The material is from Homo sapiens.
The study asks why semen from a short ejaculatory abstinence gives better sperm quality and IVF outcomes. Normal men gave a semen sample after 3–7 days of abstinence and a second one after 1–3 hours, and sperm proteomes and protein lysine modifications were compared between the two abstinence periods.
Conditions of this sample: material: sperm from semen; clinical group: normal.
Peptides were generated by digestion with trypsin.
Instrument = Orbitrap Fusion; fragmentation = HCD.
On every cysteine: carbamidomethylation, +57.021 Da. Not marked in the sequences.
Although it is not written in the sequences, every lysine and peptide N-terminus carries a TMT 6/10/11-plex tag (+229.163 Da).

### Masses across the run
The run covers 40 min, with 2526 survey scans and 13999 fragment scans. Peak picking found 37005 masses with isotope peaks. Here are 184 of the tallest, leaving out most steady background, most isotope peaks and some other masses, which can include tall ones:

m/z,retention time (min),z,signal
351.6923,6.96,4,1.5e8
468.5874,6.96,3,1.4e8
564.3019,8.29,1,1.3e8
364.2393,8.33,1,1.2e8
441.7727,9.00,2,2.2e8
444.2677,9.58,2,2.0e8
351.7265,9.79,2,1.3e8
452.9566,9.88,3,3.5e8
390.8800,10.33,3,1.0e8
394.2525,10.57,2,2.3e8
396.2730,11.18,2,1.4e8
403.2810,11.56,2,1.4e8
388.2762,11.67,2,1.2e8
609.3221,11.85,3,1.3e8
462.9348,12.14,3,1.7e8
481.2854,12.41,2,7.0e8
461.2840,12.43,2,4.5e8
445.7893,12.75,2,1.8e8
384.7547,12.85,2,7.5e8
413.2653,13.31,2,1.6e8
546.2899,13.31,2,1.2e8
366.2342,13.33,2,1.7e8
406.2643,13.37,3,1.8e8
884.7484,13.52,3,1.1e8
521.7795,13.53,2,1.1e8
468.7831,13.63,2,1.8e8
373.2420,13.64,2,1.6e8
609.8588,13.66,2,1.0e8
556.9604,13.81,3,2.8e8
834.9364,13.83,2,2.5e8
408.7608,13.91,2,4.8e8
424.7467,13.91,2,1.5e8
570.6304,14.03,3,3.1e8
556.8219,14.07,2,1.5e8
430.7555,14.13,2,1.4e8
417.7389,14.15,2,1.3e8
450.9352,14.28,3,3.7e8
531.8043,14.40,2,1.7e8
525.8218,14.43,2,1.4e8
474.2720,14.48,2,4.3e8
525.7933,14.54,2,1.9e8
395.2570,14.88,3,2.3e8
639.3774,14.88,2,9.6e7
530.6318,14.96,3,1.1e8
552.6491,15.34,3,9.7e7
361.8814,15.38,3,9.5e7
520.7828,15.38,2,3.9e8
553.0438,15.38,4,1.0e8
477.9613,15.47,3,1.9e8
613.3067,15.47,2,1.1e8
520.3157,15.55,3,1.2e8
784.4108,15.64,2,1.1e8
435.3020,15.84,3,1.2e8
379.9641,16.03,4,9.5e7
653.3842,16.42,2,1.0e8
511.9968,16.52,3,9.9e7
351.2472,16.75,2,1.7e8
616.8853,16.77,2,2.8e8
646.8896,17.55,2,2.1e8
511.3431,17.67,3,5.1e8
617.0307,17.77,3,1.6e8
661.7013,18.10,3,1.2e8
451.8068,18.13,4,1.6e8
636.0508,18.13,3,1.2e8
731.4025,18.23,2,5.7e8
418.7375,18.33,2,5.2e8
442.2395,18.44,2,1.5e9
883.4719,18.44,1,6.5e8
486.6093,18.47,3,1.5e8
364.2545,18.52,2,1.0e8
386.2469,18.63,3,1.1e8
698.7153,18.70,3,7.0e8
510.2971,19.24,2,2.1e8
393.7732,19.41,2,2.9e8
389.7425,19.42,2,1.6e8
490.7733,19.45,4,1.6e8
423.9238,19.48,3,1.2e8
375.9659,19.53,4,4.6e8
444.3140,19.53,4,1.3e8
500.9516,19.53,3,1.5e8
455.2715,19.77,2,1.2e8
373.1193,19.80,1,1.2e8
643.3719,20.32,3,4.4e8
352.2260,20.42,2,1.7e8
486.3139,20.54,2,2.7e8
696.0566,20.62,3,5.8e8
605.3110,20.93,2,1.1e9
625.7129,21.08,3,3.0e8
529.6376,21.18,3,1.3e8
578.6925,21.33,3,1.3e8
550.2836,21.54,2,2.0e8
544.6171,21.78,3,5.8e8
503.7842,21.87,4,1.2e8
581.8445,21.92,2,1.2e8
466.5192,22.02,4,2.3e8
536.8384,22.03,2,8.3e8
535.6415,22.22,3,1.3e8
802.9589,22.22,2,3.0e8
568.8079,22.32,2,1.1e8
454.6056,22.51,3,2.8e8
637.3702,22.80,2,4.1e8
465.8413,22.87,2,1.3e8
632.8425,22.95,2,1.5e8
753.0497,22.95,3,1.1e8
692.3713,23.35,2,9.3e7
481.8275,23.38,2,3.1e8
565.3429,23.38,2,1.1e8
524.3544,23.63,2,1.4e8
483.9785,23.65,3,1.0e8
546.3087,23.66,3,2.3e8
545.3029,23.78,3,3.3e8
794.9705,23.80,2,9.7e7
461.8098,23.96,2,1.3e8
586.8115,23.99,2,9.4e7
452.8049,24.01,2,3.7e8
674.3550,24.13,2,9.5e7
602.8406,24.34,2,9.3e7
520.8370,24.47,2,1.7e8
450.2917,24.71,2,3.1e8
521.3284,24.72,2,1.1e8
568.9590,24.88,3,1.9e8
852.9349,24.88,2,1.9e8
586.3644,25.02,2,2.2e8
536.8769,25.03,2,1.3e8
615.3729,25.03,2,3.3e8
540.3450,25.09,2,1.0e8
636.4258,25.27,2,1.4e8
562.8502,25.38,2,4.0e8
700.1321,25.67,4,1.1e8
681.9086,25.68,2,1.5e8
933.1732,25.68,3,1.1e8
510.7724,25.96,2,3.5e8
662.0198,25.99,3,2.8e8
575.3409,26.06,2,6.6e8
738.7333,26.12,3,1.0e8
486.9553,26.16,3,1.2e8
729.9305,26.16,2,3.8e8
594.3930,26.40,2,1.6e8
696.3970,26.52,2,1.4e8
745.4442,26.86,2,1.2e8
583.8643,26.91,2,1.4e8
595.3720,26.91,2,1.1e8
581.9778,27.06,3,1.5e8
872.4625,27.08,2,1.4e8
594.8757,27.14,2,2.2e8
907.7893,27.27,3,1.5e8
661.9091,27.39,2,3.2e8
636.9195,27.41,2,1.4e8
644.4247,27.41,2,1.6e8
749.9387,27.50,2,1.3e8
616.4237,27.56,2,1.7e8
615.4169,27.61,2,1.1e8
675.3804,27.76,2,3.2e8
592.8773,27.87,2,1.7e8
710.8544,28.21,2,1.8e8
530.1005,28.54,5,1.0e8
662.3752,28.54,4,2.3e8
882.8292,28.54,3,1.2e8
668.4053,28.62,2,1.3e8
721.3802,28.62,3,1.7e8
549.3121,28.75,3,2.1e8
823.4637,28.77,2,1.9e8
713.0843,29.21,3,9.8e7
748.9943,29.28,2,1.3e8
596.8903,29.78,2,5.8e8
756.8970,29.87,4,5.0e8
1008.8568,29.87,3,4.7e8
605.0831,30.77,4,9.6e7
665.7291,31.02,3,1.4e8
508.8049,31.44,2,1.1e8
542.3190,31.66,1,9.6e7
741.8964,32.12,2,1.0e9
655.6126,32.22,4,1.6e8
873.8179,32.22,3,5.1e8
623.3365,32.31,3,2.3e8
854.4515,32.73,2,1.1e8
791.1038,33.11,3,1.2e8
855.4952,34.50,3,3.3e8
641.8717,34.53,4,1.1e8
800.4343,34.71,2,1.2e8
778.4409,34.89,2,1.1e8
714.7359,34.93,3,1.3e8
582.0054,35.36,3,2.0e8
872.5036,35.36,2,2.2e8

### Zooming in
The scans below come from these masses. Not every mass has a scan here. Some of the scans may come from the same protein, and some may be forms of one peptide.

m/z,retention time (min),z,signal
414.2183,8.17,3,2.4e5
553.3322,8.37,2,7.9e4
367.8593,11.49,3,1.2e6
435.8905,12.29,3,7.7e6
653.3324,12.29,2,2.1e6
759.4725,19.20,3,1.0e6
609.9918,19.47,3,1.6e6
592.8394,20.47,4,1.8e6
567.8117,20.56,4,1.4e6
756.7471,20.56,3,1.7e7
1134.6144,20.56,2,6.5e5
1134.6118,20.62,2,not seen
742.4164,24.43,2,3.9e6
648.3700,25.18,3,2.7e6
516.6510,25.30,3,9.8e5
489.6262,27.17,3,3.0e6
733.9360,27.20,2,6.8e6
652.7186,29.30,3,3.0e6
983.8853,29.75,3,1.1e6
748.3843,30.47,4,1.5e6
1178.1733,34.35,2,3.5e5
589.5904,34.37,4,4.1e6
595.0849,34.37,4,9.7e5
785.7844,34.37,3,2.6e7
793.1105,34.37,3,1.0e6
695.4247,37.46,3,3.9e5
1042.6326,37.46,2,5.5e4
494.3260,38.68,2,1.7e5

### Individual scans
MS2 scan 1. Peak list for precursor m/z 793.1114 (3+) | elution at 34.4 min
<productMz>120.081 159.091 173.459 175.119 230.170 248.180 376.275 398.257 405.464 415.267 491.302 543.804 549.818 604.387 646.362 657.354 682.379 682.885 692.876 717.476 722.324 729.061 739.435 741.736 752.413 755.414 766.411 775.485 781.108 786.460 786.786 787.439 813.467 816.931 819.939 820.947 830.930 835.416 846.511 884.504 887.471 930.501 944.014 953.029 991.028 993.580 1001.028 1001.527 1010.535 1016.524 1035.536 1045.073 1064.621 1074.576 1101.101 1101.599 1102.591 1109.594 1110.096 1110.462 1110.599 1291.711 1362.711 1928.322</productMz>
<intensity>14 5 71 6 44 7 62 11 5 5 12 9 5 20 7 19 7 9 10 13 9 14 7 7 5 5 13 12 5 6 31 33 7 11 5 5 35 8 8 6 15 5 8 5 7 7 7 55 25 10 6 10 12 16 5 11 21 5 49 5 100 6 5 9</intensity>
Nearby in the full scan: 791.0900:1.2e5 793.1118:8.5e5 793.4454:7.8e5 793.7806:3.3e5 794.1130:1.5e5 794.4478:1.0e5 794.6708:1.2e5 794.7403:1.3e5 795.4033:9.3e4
Plausible peptides: {"KQNWFEAFEILDK and a sodium ion in place of a proton (+21.982 Da), position not fixed by the fragments": "fairly confident, 90%"}
From: Probable serine carboxypeptidase CPVL (CPVL, Q9H3G5)
Identified fragments:
ion	m/z
immonium F	120.081
immonium W	159.091
intact tag	230.170
y1	376.275
b3(2+)	415.267
y2	491.302
y3	604.387
b6(2+)	657.354
b7(2+)	692.876
y4	717.476
b8(2+)	766.411
prec-NH3(3+)	787.439
b9(2+)	830.930
y5	846.511
b10(2+)	887.471
b11(2+)	944.014
y6	993.580
b12(2+)	1001.527
y7	1064.621
y9	1362.711

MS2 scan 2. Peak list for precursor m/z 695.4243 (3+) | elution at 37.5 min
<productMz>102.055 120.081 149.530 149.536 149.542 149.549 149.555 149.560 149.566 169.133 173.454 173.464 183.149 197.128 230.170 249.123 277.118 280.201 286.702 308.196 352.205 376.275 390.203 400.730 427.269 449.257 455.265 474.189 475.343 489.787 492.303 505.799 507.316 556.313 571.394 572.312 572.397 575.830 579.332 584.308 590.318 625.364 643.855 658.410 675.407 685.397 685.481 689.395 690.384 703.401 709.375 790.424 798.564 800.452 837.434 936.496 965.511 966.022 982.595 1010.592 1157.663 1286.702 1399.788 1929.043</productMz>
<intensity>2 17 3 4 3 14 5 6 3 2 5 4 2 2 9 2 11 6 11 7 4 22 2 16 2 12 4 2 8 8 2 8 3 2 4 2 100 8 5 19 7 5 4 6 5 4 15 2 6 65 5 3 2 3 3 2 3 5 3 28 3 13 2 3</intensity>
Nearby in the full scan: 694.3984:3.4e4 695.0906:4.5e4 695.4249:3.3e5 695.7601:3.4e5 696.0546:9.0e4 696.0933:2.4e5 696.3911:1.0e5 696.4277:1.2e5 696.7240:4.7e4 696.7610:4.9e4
Plausible peptides: {"ICSLPPIFEILPVK": "confident, 99%"}
From: X-ray radiation resistance-associated protein 1 (XRRA1, Q6P2D8)
Identified fragments:
ion	m/z
immonium E	102.055
immonium F	120.081
PV-CO internal	169.133
PV internal	197.128
intact tag	230.170
FE-CO internal	249.123
FE internal	277.118
y3(2+)	286.702
LPP internal	308.196
y1	376.275
IFE internal	390.203
PPIF internal	455.265
y2	475.343
b3-H2O	572.312
y3	572.397
PPIFE internal	584.308
b3	590.318
a4	675.407
b4-H2O	685.397
y4	685.481
b4	703.401
y5	798.564
b5	800.452
a7	982.595
b7	1010.592
b8	1157.663
b9	1286.702
b10	1399.788

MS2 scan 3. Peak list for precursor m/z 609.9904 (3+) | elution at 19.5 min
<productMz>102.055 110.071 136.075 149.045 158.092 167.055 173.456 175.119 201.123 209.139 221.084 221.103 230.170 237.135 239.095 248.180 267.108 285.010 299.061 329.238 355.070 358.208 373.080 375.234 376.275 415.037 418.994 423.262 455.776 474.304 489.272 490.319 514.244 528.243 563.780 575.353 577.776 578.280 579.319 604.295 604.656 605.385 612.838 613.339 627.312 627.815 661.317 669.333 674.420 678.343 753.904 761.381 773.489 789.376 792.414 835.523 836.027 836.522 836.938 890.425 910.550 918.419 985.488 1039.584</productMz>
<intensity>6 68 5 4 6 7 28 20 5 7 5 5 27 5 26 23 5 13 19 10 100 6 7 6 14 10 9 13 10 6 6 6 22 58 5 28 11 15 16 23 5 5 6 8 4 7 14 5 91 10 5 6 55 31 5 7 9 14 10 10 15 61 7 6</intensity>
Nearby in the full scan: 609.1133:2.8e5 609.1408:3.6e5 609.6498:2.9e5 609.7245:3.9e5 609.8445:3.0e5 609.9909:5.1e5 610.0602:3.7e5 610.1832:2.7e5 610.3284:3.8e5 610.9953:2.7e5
Plausible peptides: {"VCDGQEHVVTVSLR": "confident, 99%"}
From: Growth arrest-specific protein 6 (GAS6, Q14393)
Identified fragments:
ion	m/z
immonium E	102.055
immonium H	110.071
y1-NH3	158.092
y1	175.119
VT internal	201.123
HV-CO internal	209.139
intact tag	230.170
HV internal	237.135
EH internal	267.108
b1	329.238
y3-NH3	358.208
y3	375.234
y8(2+)	455.776
y4	474.304
b2	489.272
b7(2+)	528.243
y5	575.353
b8(2+)	577.776
b8(2+) 13C	578.280
b3	604.295
y11(2+)	612.838
y11(2+) 13C	613.339
b9(2+)	627.312
b4	661.317
y6	674.420
a5	761.381
y7	773.489
b5	789.376
a6	890.425
y8	910.550
b6	918.419
y9	1039.584

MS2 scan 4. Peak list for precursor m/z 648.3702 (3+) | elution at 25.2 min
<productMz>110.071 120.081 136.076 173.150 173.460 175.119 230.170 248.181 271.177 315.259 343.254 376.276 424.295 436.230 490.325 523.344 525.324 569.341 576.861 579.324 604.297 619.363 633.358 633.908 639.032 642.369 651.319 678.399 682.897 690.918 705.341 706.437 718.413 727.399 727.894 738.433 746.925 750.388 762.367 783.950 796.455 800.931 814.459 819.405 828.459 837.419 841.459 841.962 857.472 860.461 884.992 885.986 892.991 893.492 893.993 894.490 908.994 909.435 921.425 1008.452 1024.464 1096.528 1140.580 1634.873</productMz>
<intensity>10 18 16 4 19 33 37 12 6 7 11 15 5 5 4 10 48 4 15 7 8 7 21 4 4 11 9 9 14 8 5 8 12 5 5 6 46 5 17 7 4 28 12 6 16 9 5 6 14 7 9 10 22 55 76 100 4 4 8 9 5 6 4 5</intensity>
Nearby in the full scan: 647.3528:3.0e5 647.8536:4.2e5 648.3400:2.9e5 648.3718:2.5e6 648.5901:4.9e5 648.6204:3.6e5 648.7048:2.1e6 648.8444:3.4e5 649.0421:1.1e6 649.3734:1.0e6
Plausible peptides: {"IFKSDSEVAGYIR": "confident, 99%"}
From: Probable serine carboxypeptidase CPVL (CPVL, Q9H3G5)
Identified fragments:
ion	m/z
immonium F	120.081
immonium Y	136.076
y1	175.119
intact tag	230.170
y2-NH3	271.177
a1	315.259
b1	343.254
b3(2+)	424.295
b2	490.325
b5(2+)	525.324
y5	579.324
b7(2+)	633.358
prec-H2O(3+)	642.369
y6	678.399
b8(2+)	682.897
b9(2+)	718.413
y11(2+)	727.399
b10(2+)	746.925
y12(2+)	800.931
b11(2+)	828.459
b12(2+)	884.992
y10	1096.528

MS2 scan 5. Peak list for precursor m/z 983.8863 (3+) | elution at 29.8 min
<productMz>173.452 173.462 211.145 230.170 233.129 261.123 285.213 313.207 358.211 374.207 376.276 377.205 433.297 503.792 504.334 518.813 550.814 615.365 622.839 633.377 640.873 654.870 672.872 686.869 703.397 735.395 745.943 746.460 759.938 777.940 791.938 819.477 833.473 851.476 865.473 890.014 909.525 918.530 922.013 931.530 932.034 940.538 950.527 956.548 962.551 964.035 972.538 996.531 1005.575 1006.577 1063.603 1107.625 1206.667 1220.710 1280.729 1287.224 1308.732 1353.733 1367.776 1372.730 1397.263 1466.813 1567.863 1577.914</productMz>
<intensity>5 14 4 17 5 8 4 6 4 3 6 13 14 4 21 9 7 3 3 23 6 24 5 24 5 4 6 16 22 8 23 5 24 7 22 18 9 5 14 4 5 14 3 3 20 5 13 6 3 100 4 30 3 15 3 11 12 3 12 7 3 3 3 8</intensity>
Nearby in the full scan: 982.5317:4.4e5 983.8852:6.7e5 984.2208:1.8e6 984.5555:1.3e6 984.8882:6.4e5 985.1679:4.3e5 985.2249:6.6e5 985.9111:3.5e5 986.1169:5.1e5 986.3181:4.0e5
Plausible peptides: {"M[Oxidation]PPKGDSGQPLFLTPYIEAGK": "confident, 99%"}
From: Probable serine carboxypeptidase CPVL (CPVL, Q9H3G5)
Identified fragments:
ion	m/z
PL internal	211.145
intact tag	230.170
PY-CO internal	233.129
PY internal	261.123
PLF internal	358.211
PYI internal	374.207
y1	376.276
b1	377.205
y2	433.297
y7(2+)	503.792
y3	504.334
b6(2+)	550.814
y4-H2O	615.365
b8(2+)	622.839
y4	633.377
b9(2+)	686.869
b10(2+)	735.395
y5	746.460
b11(2+)	791.938
b12(2+)	865.473
y6	909.525
b13(2+)	922.013
prec-CH4SO(3+)	962.551
b14(2+)	972.538
y7	1006.577
y8	1107.625
y9	1220.710
y20(2+)	1287.224
b9-CH4SO	1308.732
y10	1367.776
b9	1372.730
y12	1577.914

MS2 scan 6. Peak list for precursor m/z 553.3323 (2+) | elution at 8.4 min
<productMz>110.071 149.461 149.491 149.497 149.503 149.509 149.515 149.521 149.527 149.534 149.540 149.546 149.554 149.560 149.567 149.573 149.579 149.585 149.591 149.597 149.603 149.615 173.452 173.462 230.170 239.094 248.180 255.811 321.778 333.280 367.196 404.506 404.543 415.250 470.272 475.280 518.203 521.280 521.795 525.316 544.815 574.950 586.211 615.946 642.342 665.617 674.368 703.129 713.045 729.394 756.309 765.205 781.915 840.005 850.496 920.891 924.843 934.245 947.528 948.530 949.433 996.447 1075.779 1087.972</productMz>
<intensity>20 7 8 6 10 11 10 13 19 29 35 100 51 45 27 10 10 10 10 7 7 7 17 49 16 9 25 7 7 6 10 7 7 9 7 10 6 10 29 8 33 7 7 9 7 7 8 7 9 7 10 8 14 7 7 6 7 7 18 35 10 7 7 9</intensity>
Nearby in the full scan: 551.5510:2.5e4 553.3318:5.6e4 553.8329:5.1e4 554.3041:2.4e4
Plausible peptides: no confident match

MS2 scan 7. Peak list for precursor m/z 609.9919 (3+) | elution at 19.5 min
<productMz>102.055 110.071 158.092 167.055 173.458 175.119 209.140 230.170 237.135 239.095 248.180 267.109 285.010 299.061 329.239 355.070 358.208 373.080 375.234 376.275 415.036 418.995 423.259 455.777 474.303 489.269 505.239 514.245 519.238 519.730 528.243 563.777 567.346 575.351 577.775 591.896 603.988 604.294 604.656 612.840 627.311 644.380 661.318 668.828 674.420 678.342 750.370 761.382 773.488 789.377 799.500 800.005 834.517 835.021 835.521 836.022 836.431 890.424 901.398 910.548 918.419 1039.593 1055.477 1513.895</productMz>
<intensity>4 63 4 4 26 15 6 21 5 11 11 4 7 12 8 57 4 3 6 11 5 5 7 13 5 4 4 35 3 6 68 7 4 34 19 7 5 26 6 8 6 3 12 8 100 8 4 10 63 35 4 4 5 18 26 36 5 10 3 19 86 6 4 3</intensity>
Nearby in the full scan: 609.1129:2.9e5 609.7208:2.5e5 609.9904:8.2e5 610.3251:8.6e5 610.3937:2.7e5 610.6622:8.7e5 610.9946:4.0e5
Same precursor as scan 3 and at about the same time. Shared peaks include that scan's y4, y5, y6, y7, y8, y8(2+), y9 and y11(2+).
Plausible peptides: {"VCDGQEHVVTVSLR": "confident, 99%"}
From: Growth arrest-specific protein 6 (GAS6, Q14393)
Identified fragments:
ion	m/z
immonium E	102.055
immonium H	110.071
y1-NH3	158.092
y1	175.119
HV-CO internal	209.140
intact tag	230.170
HV internal	237.135
EH internal	267.109
b1	329.239
y3-NH3	358.208
y3	375.234
y8(2+)	455.777
y4	474.303
b2	489.269
b7-H2O(2+)	519.238
b7-NH3(2+)	519.730
b7(2+)	528.243
y5	575.351
b8(2+)	577.775
prec-H2O(3+)	603.988
b3	604.294
y11(2+)	612.840
b9(2+)	627.311
b4	661.318
b10-H2O(2+)	668.828
y6	674.420
y13(2+)	750.370
a5	761.382
y7	773.488
b5	789.377
a6	890.424
b6-NH3	901.398
y8	910.548
b6	918.419
y9	1039.593
b7	1055.477

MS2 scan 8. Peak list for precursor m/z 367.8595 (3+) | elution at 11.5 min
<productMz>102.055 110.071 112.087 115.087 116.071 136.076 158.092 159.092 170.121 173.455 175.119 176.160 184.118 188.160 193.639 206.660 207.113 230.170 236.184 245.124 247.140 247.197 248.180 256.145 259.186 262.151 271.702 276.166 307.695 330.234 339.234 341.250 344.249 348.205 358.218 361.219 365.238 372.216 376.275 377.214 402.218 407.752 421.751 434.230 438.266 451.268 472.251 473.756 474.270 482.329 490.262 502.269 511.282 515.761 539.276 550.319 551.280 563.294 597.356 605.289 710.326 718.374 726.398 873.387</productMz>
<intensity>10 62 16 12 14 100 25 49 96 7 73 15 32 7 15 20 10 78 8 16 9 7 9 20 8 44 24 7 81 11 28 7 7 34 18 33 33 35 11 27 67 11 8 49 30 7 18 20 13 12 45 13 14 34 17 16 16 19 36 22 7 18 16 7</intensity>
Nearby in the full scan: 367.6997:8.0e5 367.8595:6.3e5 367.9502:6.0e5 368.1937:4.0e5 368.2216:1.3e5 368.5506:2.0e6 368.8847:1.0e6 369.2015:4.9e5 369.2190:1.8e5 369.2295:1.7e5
Plausible peptides: {"GDHWTTR": "fairly confident, 95%"}
From: Eukaryotic translation initiation factor 3 subunit G (EIF3G, O75821)
Identified fragments:
ion	m/z
immonium H	110.071
immonium R-NH3	112.087
y1-NH3	158.092
immonium W	159.092
y1	175.119
intact tag	230.170
y2	276.166
y3	377.214
b2	402.218
a3	511.282
b3	539.276
y4	563.294
Looks chimeric with: RLDEVSR, 3+, precursor 368.55. Ions: y2 262.151, y3 361.219, y4 490.262, y5 605.289, y6 718.374

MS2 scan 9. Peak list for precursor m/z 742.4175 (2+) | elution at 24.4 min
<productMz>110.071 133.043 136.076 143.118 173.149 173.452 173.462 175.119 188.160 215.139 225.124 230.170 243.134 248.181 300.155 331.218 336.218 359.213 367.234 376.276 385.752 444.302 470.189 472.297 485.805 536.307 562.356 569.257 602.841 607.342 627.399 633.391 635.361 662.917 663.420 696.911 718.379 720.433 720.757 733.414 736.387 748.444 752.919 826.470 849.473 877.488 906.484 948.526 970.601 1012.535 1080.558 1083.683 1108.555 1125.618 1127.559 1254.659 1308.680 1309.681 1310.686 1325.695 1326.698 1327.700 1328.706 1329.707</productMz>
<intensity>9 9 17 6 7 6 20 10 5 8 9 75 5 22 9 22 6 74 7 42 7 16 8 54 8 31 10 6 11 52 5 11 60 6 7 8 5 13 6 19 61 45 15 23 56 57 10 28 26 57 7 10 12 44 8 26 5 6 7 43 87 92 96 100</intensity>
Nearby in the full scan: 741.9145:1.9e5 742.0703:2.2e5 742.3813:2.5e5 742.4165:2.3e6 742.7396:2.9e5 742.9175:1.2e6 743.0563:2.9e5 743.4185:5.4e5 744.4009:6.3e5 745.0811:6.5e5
Plausible peptides: {"ELYLEACK": "confident, 99%"}
From: Leucine-rich repeat-containing protein 74A (LRRC74A, Q0VAA2)
Identified fragments:
ion	m/z
immonium C(cam)	133.043
immonium Y	136.076
LE-CO internal	215.139
LE-H2O internal	225.124
intact tag	230.170
LE internal	243.134
a1	331.218
b1	359.213
y1	376.276
a2	444.302
b2	472.297
y2	536.307
y3	607.342
b3	635.361
y4-H2O	718.379
prec-H2O(2+)	733.414
y4	736.387
b4	748.444
y5	849.473
b5	877.488
b6	948.526
y6	1012.535
a7	1080.558
b7	1108.555
y7	1125.618

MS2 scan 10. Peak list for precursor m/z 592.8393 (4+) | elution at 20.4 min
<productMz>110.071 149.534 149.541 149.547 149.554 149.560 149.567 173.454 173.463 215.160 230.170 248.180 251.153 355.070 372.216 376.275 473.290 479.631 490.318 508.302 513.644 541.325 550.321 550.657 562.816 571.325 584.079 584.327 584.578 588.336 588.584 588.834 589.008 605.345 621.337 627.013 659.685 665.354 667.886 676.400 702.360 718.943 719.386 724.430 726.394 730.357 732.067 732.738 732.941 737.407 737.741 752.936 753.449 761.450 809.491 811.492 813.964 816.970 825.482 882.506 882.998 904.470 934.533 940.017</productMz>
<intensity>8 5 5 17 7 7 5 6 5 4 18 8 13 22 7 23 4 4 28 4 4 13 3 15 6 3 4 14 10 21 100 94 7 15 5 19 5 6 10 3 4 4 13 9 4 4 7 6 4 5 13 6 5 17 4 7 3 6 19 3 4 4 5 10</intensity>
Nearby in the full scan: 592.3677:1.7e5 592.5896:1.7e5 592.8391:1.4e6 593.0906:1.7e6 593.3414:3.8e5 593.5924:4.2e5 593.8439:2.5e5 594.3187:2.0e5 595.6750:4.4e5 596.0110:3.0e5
Plausible peptides: {"RDLEIERPILGQNDNK": "confident, 99%"}
From: Protein NDRG3 (NDRG3, Q9UGV2)
Identified fragments:
ion	m/z
intact tag	230.170
b2(2+)	251.153
b4(2+)	372.216
y1	376.275
y2-NH3	473.290
y2	490.318
b12(3+)	550.657
b7-NH3(2+)	562.816
b7(2+)	571.325
prec-H2O(4+)	588.336
prec-NH3(4+)	588.584
prec-NH3(4+) 13C	588.834
y3	605.345
b14(3+)	627.013
b9-NH3(2+)	667.886
b9(2+)	676.400
y4-NH3	702.360
y4	719.386
b10-NH3(2+)	724.430
b4-NH3	726.394
b10(2+)	732.941
b11-NH3(2+)	752.936
b11(2+)	761.450
b12-NH3(2+)	816.970
b12(2+)	825.482
b13(2+)	882.506
y6	904.470
y14(2+)	934.533
b14(2+)	940.017

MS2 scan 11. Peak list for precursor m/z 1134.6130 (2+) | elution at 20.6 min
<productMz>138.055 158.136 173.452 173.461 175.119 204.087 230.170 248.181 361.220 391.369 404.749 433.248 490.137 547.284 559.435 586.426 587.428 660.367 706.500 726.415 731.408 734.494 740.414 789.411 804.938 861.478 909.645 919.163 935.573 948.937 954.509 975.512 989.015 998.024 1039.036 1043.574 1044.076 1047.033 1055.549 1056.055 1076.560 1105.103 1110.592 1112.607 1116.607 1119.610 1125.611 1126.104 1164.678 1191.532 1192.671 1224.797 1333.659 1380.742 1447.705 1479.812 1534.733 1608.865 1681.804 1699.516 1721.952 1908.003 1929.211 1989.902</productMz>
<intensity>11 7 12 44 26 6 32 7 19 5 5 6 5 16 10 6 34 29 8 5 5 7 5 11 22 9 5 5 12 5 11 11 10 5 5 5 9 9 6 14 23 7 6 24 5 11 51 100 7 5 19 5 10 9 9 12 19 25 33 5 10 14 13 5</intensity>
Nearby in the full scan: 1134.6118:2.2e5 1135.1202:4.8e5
Plausible peptides: {"KFSNQETSVEIGESVR": "confident, 99%"}
From: Ribose-phosphate pyrophosphokinase 2 (PRPS2, P11908)
Identified fragments:
ion	m/z
y1	175.119
intact tag	230.170
y3	361.220
y5	547.284
a1	559.435
b1	587.428
y6	660.367
a2	706.500
b9-H2O(2+)	731.408
b2	734.494
b9(2+)	740.414
y7	789.411
b10(2+)	804.938
b11(2+)	861.478
b4	935.573
b13(2+)	954.509
y9	975.512
b14-H2O(2+)	989.015
b14(2+)	998.024
b15-NH3(2+)	1039.036
y10	1076.560
prec-H2O(2+)	1125.611
prec-NH3(2+)	1126.104
a6	1164.678
b6	1192.671
y12	1333.659
b8	1380.742
y13	1447.705
b9	1479.812
y14	1534.733
b10	1608.865
y15	1681.804
b11	1721.952
b13	1908.003

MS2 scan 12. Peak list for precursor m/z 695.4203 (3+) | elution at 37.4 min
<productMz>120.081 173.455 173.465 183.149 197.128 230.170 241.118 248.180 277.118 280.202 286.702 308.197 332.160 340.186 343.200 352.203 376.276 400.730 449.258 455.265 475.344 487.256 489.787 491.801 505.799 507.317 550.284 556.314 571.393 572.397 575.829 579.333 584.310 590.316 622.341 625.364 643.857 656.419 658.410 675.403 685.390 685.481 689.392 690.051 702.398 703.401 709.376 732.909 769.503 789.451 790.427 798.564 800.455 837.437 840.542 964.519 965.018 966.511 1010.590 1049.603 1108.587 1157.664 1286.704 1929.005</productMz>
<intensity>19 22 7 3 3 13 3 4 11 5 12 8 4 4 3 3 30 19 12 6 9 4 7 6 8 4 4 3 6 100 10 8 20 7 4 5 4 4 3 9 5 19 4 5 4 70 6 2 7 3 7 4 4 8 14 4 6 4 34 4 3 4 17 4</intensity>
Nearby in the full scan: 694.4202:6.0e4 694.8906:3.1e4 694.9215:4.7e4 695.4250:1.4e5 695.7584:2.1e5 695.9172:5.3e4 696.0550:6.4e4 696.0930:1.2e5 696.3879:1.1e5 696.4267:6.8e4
The same precursor as scan 2 and at about the same time. The peaks in common include scan 2's b8, b9, y1, y2, y3, y3(2+), y4 and y5.
Plausible peptides: {"ICSLPPIFEILPVK": "fairly confident, 90%"}
From: X-ray radiation resistance-associated protein 1 (XRRA1, Q6P2D8)
Identified fragments:
ion	m/z
immonium F	120.081
PV internal	197.128
intact tag	230.170
FE internal	277.118
y3(2+)	286.702
LPP internal	308.197
y1	376.276
PPIF internal	455.265
y2	475.344
PIFE internal	487.256
y3	572.397
PPIFE internal	584.310
b3	590.316
a4	675.403
b4-H2O	685.390
y4	685.481
b4	703.401
y5	798.564
b5	800.455
b7	1010.590
b8	1157.664
b9	1286.704
Looks chimeric with: KFEDATVQSDMK, 3+, precursor 696.05. Ions: y2 507.317, y3 622.341, y4 709.376, y5 837.437, b5 1049.603, y8 1108.587

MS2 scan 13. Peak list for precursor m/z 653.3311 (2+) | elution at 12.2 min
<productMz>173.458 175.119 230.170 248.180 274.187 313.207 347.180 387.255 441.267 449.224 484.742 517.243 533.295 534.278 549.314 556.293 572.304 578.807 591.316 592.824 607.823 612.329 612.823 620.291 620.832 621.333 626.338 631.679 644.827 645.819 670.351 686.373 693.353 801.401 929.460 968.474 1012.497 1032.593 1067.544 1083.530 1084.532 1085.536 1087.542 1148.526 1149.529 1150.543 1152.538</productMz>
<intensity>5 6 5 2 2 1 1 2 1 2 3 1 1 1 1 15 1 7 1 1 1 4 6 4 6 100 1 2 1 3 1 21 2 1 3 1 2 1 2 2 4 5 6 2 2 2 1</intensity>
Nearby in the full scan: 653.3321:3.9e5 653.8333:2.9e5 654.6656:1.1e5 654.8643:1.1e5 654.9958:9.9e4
Plausible peptides: {"M[Oxidation]QN[Deamidated]HFGAVR": "confident, 99%"}
From: Nucleoporin p54 (NUP54, Q7Z3B4)
Identified fragments:
ion	m/z
y1	175.119
intact tag	230.170
y2	274.187
b2-CH4SO	441.267
y5	549.314
b3-CH4SO	556.293
b3	620.291
prec-CH4SO(2+)	621.333
y6	686.373
b4-CH4SO	693.353
y7	801.401
y8	929.460
b7-CH4SO	968.474
b8-CH4SO	1067.544

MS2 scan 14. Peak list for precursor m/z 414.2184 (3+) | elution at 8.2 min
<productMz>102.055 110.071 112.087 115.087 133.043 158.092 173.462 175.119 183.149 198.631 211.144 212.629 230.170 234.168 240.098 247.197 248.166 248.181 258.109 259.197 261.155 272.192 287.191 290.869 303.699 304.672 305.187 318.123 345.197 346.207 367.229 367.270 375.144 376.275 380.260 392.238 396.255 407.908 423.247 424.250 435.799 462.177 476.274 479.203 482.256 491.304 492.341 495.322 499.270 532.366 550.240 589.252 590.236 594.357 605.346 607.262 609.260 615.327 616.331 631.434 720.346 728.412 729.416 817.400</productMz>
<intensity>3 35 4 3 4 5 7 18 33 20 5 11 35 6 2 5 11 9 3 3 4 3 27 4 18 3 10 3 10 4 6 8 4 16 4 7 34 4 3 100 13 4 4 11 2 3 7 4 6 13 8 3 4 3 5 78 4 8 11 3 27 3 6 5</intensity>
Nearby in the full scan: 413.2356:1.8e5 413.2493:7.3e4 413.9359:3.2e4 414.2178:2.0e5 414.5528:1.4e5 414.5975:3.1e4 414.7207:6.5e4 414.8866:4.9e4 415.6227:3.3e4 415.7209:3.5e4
Plausible peptides: {"GHPLGASGCR": "confident, 99%"}
From: Acetyl-CoA acetyltransferase, cytosolic (ACAT2, Q9BWD1)
Identified fragments:
ion	m/z
immonium H	110.071
immonium R-NH3	112.087
immonium C(cam)	133.043
y1-NH3	158.092
y1	175.119
PL-CO internal	183.149
PL internal	211.144
b2(2+)	212.629
intact tag	230.170
a1	259.197
b3(2+)	261.155
b1	287.191
y2-NH3	318.123
b5(2+)	346.207
y3-NH3	375.144
a2	396.255
b2	424.250
y4-NH3	462.177
y4	479.203
y5	550.240
y6-H2O	589.252
y6-NH3	590.236
y6	607.262
y7	720.346
y8	817.400

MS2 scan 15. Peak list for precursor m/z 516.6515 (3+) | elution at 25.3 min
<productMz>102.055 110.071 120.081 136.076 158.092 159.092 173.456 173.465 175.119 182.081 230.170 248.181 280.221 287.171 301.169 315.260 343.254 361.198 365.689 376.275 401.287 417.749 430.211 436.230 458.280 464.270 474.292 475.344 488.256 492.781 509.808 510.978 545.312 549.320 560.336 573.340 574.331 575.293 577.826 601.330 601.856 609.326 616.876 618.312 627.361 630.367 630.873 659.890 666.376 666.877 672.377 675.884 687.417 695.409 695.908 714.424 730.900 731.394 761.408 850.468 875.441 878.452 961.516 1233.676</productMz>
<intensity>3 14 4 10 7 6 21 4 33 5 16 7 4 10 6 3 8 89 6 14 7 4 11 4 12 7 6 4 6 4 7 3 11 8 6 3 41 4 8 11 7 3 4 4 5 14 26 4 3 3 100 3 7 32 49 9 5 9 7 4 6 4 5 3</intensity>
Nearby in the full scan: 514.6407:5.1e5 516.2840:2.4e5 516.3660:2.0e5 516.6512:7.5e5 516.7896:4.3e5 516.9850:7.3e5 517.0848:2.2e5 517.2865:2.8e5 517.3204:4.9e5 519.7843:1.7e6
Plausible peptides: {"KSCLAELLR": "confident, 99%"}
From: Actin filament-associated protein 1-like 2 (AFAP1L2, Q8N4X5)
Identified fragments:
ion	m/z
immonium E	102.055
y1-NH3	158.092
y1	175.119
intact tag	230.170
y3	401.287
b3(2+)	417.749
b4(2+)	474.292
b5(2+)	509.808
prec-NH3(3+)	510.978
b6(2+)	574.331
b7(2+)	630.873
b8(2+)	687.417
y8	961.516

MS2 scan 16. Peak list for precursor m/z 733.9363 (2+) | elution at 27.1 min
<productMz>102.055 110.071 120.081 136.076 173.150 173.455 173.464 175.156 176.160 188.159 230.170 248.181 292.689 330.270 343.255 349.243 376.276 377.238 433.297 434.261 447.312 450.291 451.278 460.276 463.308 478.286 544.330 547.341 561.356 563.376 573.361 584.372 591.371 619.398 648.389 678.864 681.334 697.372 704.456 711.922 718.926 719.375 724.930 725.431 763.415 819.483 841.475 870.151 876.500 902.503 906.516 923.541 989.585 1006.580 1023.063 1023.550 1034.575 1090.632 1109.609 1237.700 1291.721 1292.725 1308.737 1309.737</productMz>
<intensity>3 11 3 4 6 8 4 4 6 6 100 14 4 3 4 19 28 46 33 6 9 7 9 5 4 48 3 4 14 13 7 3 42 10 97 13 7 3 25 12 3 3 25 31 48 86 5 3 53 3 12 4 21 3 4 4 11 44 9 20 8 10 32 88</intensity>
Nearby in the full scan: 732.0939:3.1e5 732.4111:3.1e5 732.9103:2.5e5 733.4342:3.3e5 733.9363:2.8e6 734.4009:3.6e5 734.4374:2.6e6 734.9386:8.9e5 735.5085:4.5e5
Plausible peptides: {"FTILDSQGK": "confident, 99%"}
From: UDP-glucose:glycoprotein glucosyltransferase 1 (UGGT1, Q9NYU2)
Identified fragments:
ion	m/z
immonium F	120.081
intact tag	230.170
a1	349.243
y1	376.276
b1	377.238
y2	433.297
a2	450.291
b2-H2O	460.276
b2	478.286
y3-NH3	544.330
y3	561.356
a3	563.376
b3-H2O	573.361
b3	591.371
y4	648.389
b4	704.456
prec-H2O(2+)	724.930
prec-H2O(2+) 13C	725.431
y5	763.415
b5	819.483
y6	876.500
b6	906.516
y7	989.585
a7	1006.580
b7	1034.575
y8	1090.632

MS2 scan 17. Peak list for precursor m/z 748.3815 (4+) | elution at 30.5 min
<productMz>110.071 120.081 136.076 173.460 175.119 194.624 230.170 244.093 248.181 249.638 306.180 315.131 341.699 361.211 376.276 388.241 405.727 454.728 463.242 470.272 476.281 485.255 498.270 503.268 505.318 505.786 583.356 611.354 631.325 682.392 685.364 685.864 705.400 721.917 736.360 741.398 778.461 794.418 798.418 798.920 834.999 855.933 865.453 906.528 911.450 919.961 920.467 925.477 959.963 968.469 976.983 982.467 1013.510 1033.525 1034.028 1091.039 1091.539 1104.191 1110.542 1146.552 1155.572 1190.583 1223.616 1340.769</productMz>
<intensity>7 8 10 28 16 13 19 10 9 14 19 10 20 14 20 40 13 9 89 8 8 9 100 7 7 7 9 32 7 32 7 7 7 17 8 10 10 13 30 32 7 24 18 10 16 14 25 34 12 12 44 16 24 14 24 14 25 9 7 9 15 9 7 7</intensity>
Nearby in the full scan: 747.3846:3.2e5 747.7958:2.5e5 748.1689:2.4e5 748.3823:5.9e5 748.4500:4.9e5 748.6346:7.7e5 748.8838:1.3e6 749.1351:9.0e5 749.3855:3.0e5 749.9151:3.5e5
Plausible peptides: {"MHIAQDINQDNLQLFLNSYN[Deamidated]GRR": "confident, 99%"}
From: Protein NDRG3 (NDRG3, Q9UGV2)
Identified fragments:
ion	m/z
immonium H	110.071
immonium F	120.081
immonium Y	136.076
y1	175.119
y3(2+)	194.624
intact tag	230.170
QD internal	244.093
b2(2+)	249.638
b3(2+)	306.180
AQD internal	315.131
b4(2+)	341.699
b1	361.211
y3	388.241
b5(2+)	405.727
b6-NH3(2+)	454.728
b6(2+)	463.242
a2	470.272
y4-H2O	485.255
b2	498.270
y4	503.268
a3	583.356
b3	611.354
b4	682.392
y12(2+)	741.398
y13(2+)	798.418
y13(2+) 13C	798.920
y14(2+)	855.933
y15-NH3(2+)	911.450
y15(2+)	919.961
y15(2+) 13C	920.467
b6	925.477
y16-NH3(2+)	968.469
y16(2+)	976.983
y17(2+)	1033.525
y17(2+) 13C	1034.028
y18(2+)	1091.039
y18(2+) 13C	1091.539
y9-NH3	1110.542
y19-NH3(2+)	1146.552
y20(2+)	1190.583
y10-NH3	1223.616

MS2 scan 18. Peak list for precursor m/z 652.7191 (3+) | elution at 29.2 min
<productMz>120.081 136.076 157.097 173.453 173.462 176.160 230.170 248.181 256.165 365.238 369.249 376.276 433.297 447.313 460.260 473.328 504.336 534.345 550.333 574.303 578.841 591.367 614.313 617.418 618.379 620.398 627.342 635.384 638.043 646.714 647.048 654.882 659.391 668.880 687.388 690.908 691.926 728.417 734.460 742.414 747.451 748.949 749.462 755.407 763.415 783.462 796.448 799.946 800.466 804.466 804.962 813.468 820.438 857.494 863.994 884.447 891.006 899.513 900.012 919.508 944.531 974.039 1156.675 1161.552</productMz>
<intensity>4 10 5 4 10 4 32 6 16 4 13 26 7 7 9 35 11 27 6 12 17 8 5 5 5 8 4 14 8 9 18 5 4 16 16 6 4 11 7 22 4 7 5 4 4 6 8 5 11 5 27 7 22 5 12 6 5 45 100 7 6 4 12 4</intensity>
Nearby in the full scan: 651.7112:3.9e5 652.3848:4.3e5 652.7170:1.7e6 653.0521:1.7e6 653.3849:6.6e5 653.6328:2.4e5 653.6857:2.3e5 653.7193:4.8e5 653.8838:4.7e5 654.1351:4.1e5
Plausible peptides: not identified

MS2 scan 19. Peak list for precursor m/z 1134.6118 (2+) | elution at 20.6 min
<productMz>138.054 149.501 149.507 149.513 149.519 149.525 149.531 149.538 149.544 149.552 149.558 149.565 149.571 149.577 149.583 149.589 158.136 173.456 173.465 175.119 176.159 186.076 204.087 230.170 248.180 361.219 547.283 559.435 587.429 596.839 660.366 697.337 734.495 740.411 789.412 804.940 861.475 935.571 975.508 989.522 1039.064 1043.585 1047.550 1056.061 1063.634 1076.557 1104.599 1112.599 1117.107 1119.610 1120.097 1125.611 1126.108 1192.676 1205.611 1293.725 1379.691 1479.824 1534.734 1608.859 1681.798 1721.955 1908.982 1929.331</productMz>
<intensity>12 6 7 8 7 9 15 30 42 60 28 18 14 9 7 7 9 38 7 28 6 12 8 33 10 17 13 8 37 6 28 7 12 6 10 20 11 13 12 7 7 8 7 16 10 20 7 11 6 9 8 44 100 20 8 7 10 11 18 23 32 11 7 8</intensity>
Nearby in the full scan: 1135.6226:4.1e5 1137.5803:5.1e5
The same precursor as scan 11 and at about the same time. The peaks in common include scan 11's y3, y5, y6, y7, y9, y10, y14 and y15.
Plausible peptides: {"KFSNQETSVEIGESVR": "confident, 99%"}
From: Ribose-phosphate pyrophosphokinase 2 (PRPS2, P11908)
Identified fragments:
ion	m/z
y1	175.119
intact tag	230.170
y3	361.219
y5	547.283
a1	559.435
b1	587.429
y6	660.366
b2	734.495
b9(2+)	740.411
y7	789.412
b10(2+)	804.940
b11(2+)	861.475
b4	935.571
y9	975.508
b14-NH3(2+)	989.522
b15(2+)	1047.550
b5	1063.634
y10	1076.557
prec-H2O(2+)	1125.611
prec-NH3(2+)	1126.108
b6	1192.676
y11	1205.611
b7	1293.725
b9	1479.824
y14	1534.734
b10	1608.859
y15	1681.798
b11	1721.955

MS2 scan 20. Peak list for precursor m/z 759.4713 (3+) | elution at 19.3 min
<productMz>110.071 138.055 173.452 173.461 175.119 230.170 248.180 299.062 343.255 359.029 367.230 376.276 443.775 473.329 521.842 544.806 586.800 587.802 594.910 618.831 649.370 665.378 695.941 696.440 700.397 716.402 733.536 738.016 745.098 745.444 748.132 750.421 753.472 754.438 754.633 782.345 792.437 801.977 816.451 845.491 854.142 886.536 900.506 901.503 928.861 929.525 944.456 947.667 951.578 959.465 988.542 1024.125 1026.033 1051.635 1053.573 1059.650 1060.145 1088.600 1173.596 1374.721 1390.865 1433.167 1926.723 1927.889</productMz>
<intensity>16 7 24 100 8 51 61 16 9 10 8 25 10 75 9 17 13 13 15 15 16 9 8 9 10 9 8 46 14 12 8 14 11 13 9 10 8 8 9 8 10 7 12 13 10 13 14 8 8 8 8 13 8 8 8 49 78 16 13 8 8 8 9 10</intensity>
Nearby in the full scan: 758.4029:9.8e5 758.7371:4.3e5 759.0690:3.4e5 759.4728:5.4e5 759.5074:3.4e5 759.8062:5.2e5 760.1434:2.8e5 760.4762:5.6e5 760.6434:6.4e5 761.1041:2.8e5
Plausible peptides: {"KSPDSDVAATLKK": "fairly confident, 90%"}
From: Eukaryotic translation initiation factor 5B (EIF5B, O60841)
Identified fragments:
ion	m/z
intact tag	230.170
y1	376.276
b4(2+)	443.775
b6(2+)	544.806
y7(2+)	594.910
b9(2+)	665.378
y9(2+)	695.941
y9(2+) 13C	696.440
y2	733.536
prec-H2O(3+)	753.472
y11(2+)	801.977
y12(2+)	845.491
b4	886.536
y4	947.667
b6	1088.600
y9	1390.865

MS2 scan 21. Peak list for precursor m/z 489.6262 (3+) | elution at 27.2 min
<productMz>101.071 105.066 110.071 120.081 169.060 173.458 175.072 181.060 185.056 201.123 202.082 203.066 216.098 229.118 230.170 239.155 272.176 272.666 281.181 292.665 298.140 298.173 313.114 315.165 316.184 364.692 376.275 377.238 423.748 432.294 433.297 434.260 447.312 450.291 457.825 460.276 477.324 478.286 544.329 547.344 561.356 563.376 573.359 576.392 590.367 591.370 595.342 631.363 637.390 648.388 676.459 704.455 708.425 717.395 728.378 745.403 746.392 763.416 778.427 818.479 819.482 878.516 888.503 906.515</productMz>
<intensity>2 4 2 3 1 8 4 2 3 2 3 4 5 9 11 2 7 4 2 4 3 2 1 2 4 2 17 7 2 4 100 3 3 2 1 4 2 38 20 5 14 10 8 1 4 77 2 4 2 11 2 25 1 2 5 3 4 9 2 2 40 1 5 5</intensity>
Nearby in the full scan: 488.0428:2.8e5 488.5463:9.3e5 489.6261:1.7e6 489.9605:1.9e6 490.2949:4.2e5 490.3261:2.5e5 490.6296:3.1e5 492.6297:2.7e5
Same neutral mass as scan 16, in a different charge state and at about the same time. The peaks in common include that scan's b4, b5, b6, y1, y2, y3, y4 and y5.
Plausible peptides: {"FTILDSQGK": "confident, 99%"}
From: UDP-glucose:glycoprotein glucosyltransferase 1 (UGGT1, Q9NYU2)
Identified fragments:
ion	m/z
immonium Q	101.071
immonium F	120.081
DS-CO internal	175.072
DS-H2O internal	185.056
LD-CO internal	201.123
DS internal	203.066
SQ internal	216.098
LD internal	229.118
intact tag	230.170
y3-NH3(2+)	272.666
y3(2+)	281.181
y4-NH3(2+)	316.184
y1	376.275
b1	377.238
y2	433.297
a2	450.291
b2-H2O	460.276
b2	478.286
y3-NH3	544.329
y3	561.356
a3	563.376
b3-H2O	573.359
b3	591.370
y4-NH3	631.363
y4	648.388
a4	676.459
b4	704.455
y5-H2O	745.403
y5-NH3	746.392
y5	763.416
b5	819.482
a6	878.516
b6-H2O	888.503
b6	906.515

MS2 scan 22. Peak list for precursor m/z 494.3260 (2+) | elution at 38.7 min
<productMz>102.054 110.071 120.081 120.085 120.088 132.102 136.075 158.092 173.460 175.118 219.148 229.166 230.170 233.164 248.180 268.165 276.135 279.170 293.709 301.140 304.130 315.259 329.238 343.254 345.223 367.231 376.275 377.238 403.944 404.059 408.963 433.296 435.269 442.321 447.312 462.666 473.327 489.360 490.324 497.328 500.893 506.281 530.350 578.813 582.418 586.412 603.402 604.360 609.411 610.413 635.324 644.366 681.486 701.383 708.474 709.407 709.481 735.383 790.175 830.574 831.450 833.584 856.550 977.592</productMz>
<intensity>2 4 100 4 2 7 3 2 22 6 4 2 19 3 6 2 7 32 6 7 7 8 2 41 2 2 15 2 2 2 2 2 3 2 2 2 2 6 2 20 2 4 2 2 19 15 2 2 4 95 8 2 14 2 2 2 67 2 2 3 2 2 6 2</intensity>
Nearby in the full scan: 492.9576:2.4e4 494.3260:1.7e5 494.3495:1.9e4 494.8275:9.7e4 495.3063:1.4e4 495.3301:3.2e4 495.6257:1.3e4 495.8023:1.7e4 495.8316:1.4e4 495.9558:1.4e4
Plausible peptides: unassigned

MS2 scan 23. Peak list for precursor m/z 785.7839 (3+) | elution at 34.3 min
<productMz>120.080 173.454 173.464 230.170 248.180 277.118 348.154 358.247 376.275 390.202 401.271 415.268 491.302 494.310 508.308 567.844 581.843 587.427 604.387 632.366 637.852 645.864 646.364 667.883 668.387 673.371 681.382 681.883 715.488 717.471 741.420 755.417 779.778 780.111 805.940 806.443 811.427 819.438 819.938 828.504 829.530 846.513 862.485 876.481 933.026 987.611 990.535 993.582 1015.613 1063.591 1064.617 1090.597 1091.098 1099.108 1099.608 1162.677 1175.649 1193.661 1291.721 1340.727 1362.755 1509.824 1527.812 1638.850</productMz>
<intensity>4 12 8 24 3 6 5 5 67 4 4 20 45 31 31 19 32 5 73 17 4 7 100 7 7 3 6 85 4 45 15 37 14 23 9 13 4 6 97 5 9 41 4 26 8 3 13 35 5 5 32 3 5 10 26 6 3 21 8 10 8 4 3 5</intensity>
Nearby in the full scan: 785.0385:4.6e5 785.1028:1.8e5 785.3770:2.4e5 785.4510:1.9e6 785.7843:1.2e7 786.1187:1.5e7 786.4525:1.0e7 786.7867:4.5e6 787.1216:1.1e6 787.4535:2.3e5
Relative to scan 1, the neutral mass is about 21.98 Da lighter. Shared peaks include scan 1's b3(2+), y1, y2, y3, y4, y5, y6 and y7. Moved by the same mass, divided by the ion's charge: that scan's b6(2+) to 646.364, b7(2+) to 681.883, b8(2+) to 755.417, b9(2+) to 819.938, b10(2+) to 876.481.
Plausible peptides: {"KQNWFEAFEILDK": "confident, 99%"}
From: Probable serine carboxypeptidase CPVL (CPVL, Q9H3G5)
Identified fragments:
ion	m/z
immonium F	120.080
intact tag	230.170
FE internal	277.118
FEA internal	348.154
b2(2+)	358.247
y1	376.275
FEI internal	390.202
b3(2+)	415.268
y2	491.302
b4(2+)	508.308
b5(2+)	581.843
b1	587.427
y3	604.387
b6-NH3(2+)	637.852
b6(2+)	646.364
b7-NH3(2+)	673.371
b7(2+)	681.883
b2	715.488
y4	717.471
b8(2+)	755.417
prec-H2O(3+)	779.778
prec-NH3(3+)	780.111
b9-NH3(2+)	811.427
b9(2+)	819.938
y5-H2O	828.504
b3	829.530
y5	846.513
b10(2+)	876.481
b11(2+)	933.026
a4	987.611
b12(2+)	990.535
y6	993.582
b4	1015.613
y7	1064.617
b5	1162.677
y8-H2O	1175.649
y8	1193.661
b6	1291.721
y9	1340.727
b7	1362.755
b8	1509.824

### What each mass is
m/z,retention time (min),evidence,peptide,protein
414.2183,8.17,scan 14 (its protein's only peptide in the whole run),GHPLGASGCR,ACAT2 (rests on one peptide)
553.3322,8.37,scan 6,not assigned,-
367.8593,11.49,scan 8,GDHWTTR,EIF3G
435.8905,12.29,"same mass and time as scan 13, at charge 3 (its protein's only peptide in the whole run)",M[Oxidation]QN[Deamidated]HFGAVR,NUP54 (rests on one peptide)
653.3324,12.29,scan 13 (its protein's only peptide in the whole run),M[Oxidation]QN[Deamidated]HFGAVR,NUP54 (rests on one peptide)
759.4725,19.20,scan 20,KSPDSDVAATLKK,EIF5B
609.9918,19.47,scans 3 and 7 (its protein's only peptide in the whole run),VCDGQEHVVTVSLR,GAS6 (rests on one peptide)
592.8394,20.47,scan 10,RDLEIERPILGQNDNK,NDRG3
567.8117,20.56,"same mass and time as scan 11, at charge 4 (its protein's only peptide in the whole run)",KFSNQETSVEIGESVR,PRPS2 (rests on one peptide)
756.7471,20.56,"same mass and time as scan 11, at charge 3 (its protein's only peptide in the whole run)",KFSNQETSVEIGESVR,PRPS2 (rests on one peptide)
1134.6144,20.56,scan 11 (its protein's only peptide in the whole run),KFSNQETSVEIGESVR,PRPS2 (rests on one peptide)
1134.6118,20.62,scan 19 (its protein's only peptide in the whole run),KFSNQETSVEIGESVR,PRPS2 (rests on one peptide)
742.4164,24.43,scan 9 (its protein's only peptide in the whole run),ELYLEACK,LRRC74A (rests on one peptide)
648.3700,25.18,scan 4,IFKSDSEVAGYIR,CPVL
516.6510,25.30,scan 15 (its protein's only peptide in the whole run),KSCLAELLR,AFAP1L2 (rests on one peptide)
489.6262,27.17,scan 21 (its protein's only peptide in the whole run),FTILDSQGK,UGGT1 (rests on one peptide)
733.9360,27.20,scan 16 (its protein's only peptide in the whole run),FTILDSQGK,UGGT1 (rests on one peptide)
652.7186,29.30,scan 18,not assigned,-
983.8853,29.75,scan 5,M[Oxidation]PPKGDSGQPLFLTPYIEAGK,CPVL
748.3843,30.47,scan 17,MHIAQDINQDNLQLFLNSYN[Deamidated]GRR,NDRG3
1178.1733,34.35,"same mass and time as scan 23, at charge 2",KQNWFEAFEILDK,CPVL
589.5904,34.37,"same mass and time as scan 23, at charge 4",KQNWFEAFEILDK,CPVL
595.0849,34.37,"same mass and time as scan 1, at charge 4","KQNWFEAFEILDK, carrying a sodium ion in place of a proton (+21.982 Da) at an undetermined site",CPVL
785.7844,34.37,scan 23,KQNWFEAFEILDK,CPVL
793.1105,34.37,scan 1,KQNWFEAFEILDK with a sodium ion in place of a proton (+21.982 Da); the site is not settled,CPVL
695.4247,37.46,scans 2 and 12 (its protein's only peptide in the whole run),ICSLPPIFEILPVK,XRRA1 (rests on one peptide)
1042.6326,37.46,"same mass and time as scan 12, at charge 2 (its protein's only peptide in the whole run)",ICSLPPIFEILPVK,XRRA1 (rests on one peptide)
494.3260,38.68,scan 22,not assigned,-

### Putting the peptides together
- Scans 1, 4, 5 and 23: 3 peptides of Probable serine carboxypeptidase CPVL (CPVL, Q9H3G5). These scans cover residues 33-53, 280-292 and 421-433 of its 476 residues.
- Scans 10 and 17: 2 peptides of Protein NDRG3 (NDRG3, Q9UGV2). These scans cover residues 211-248 of its 375 residues.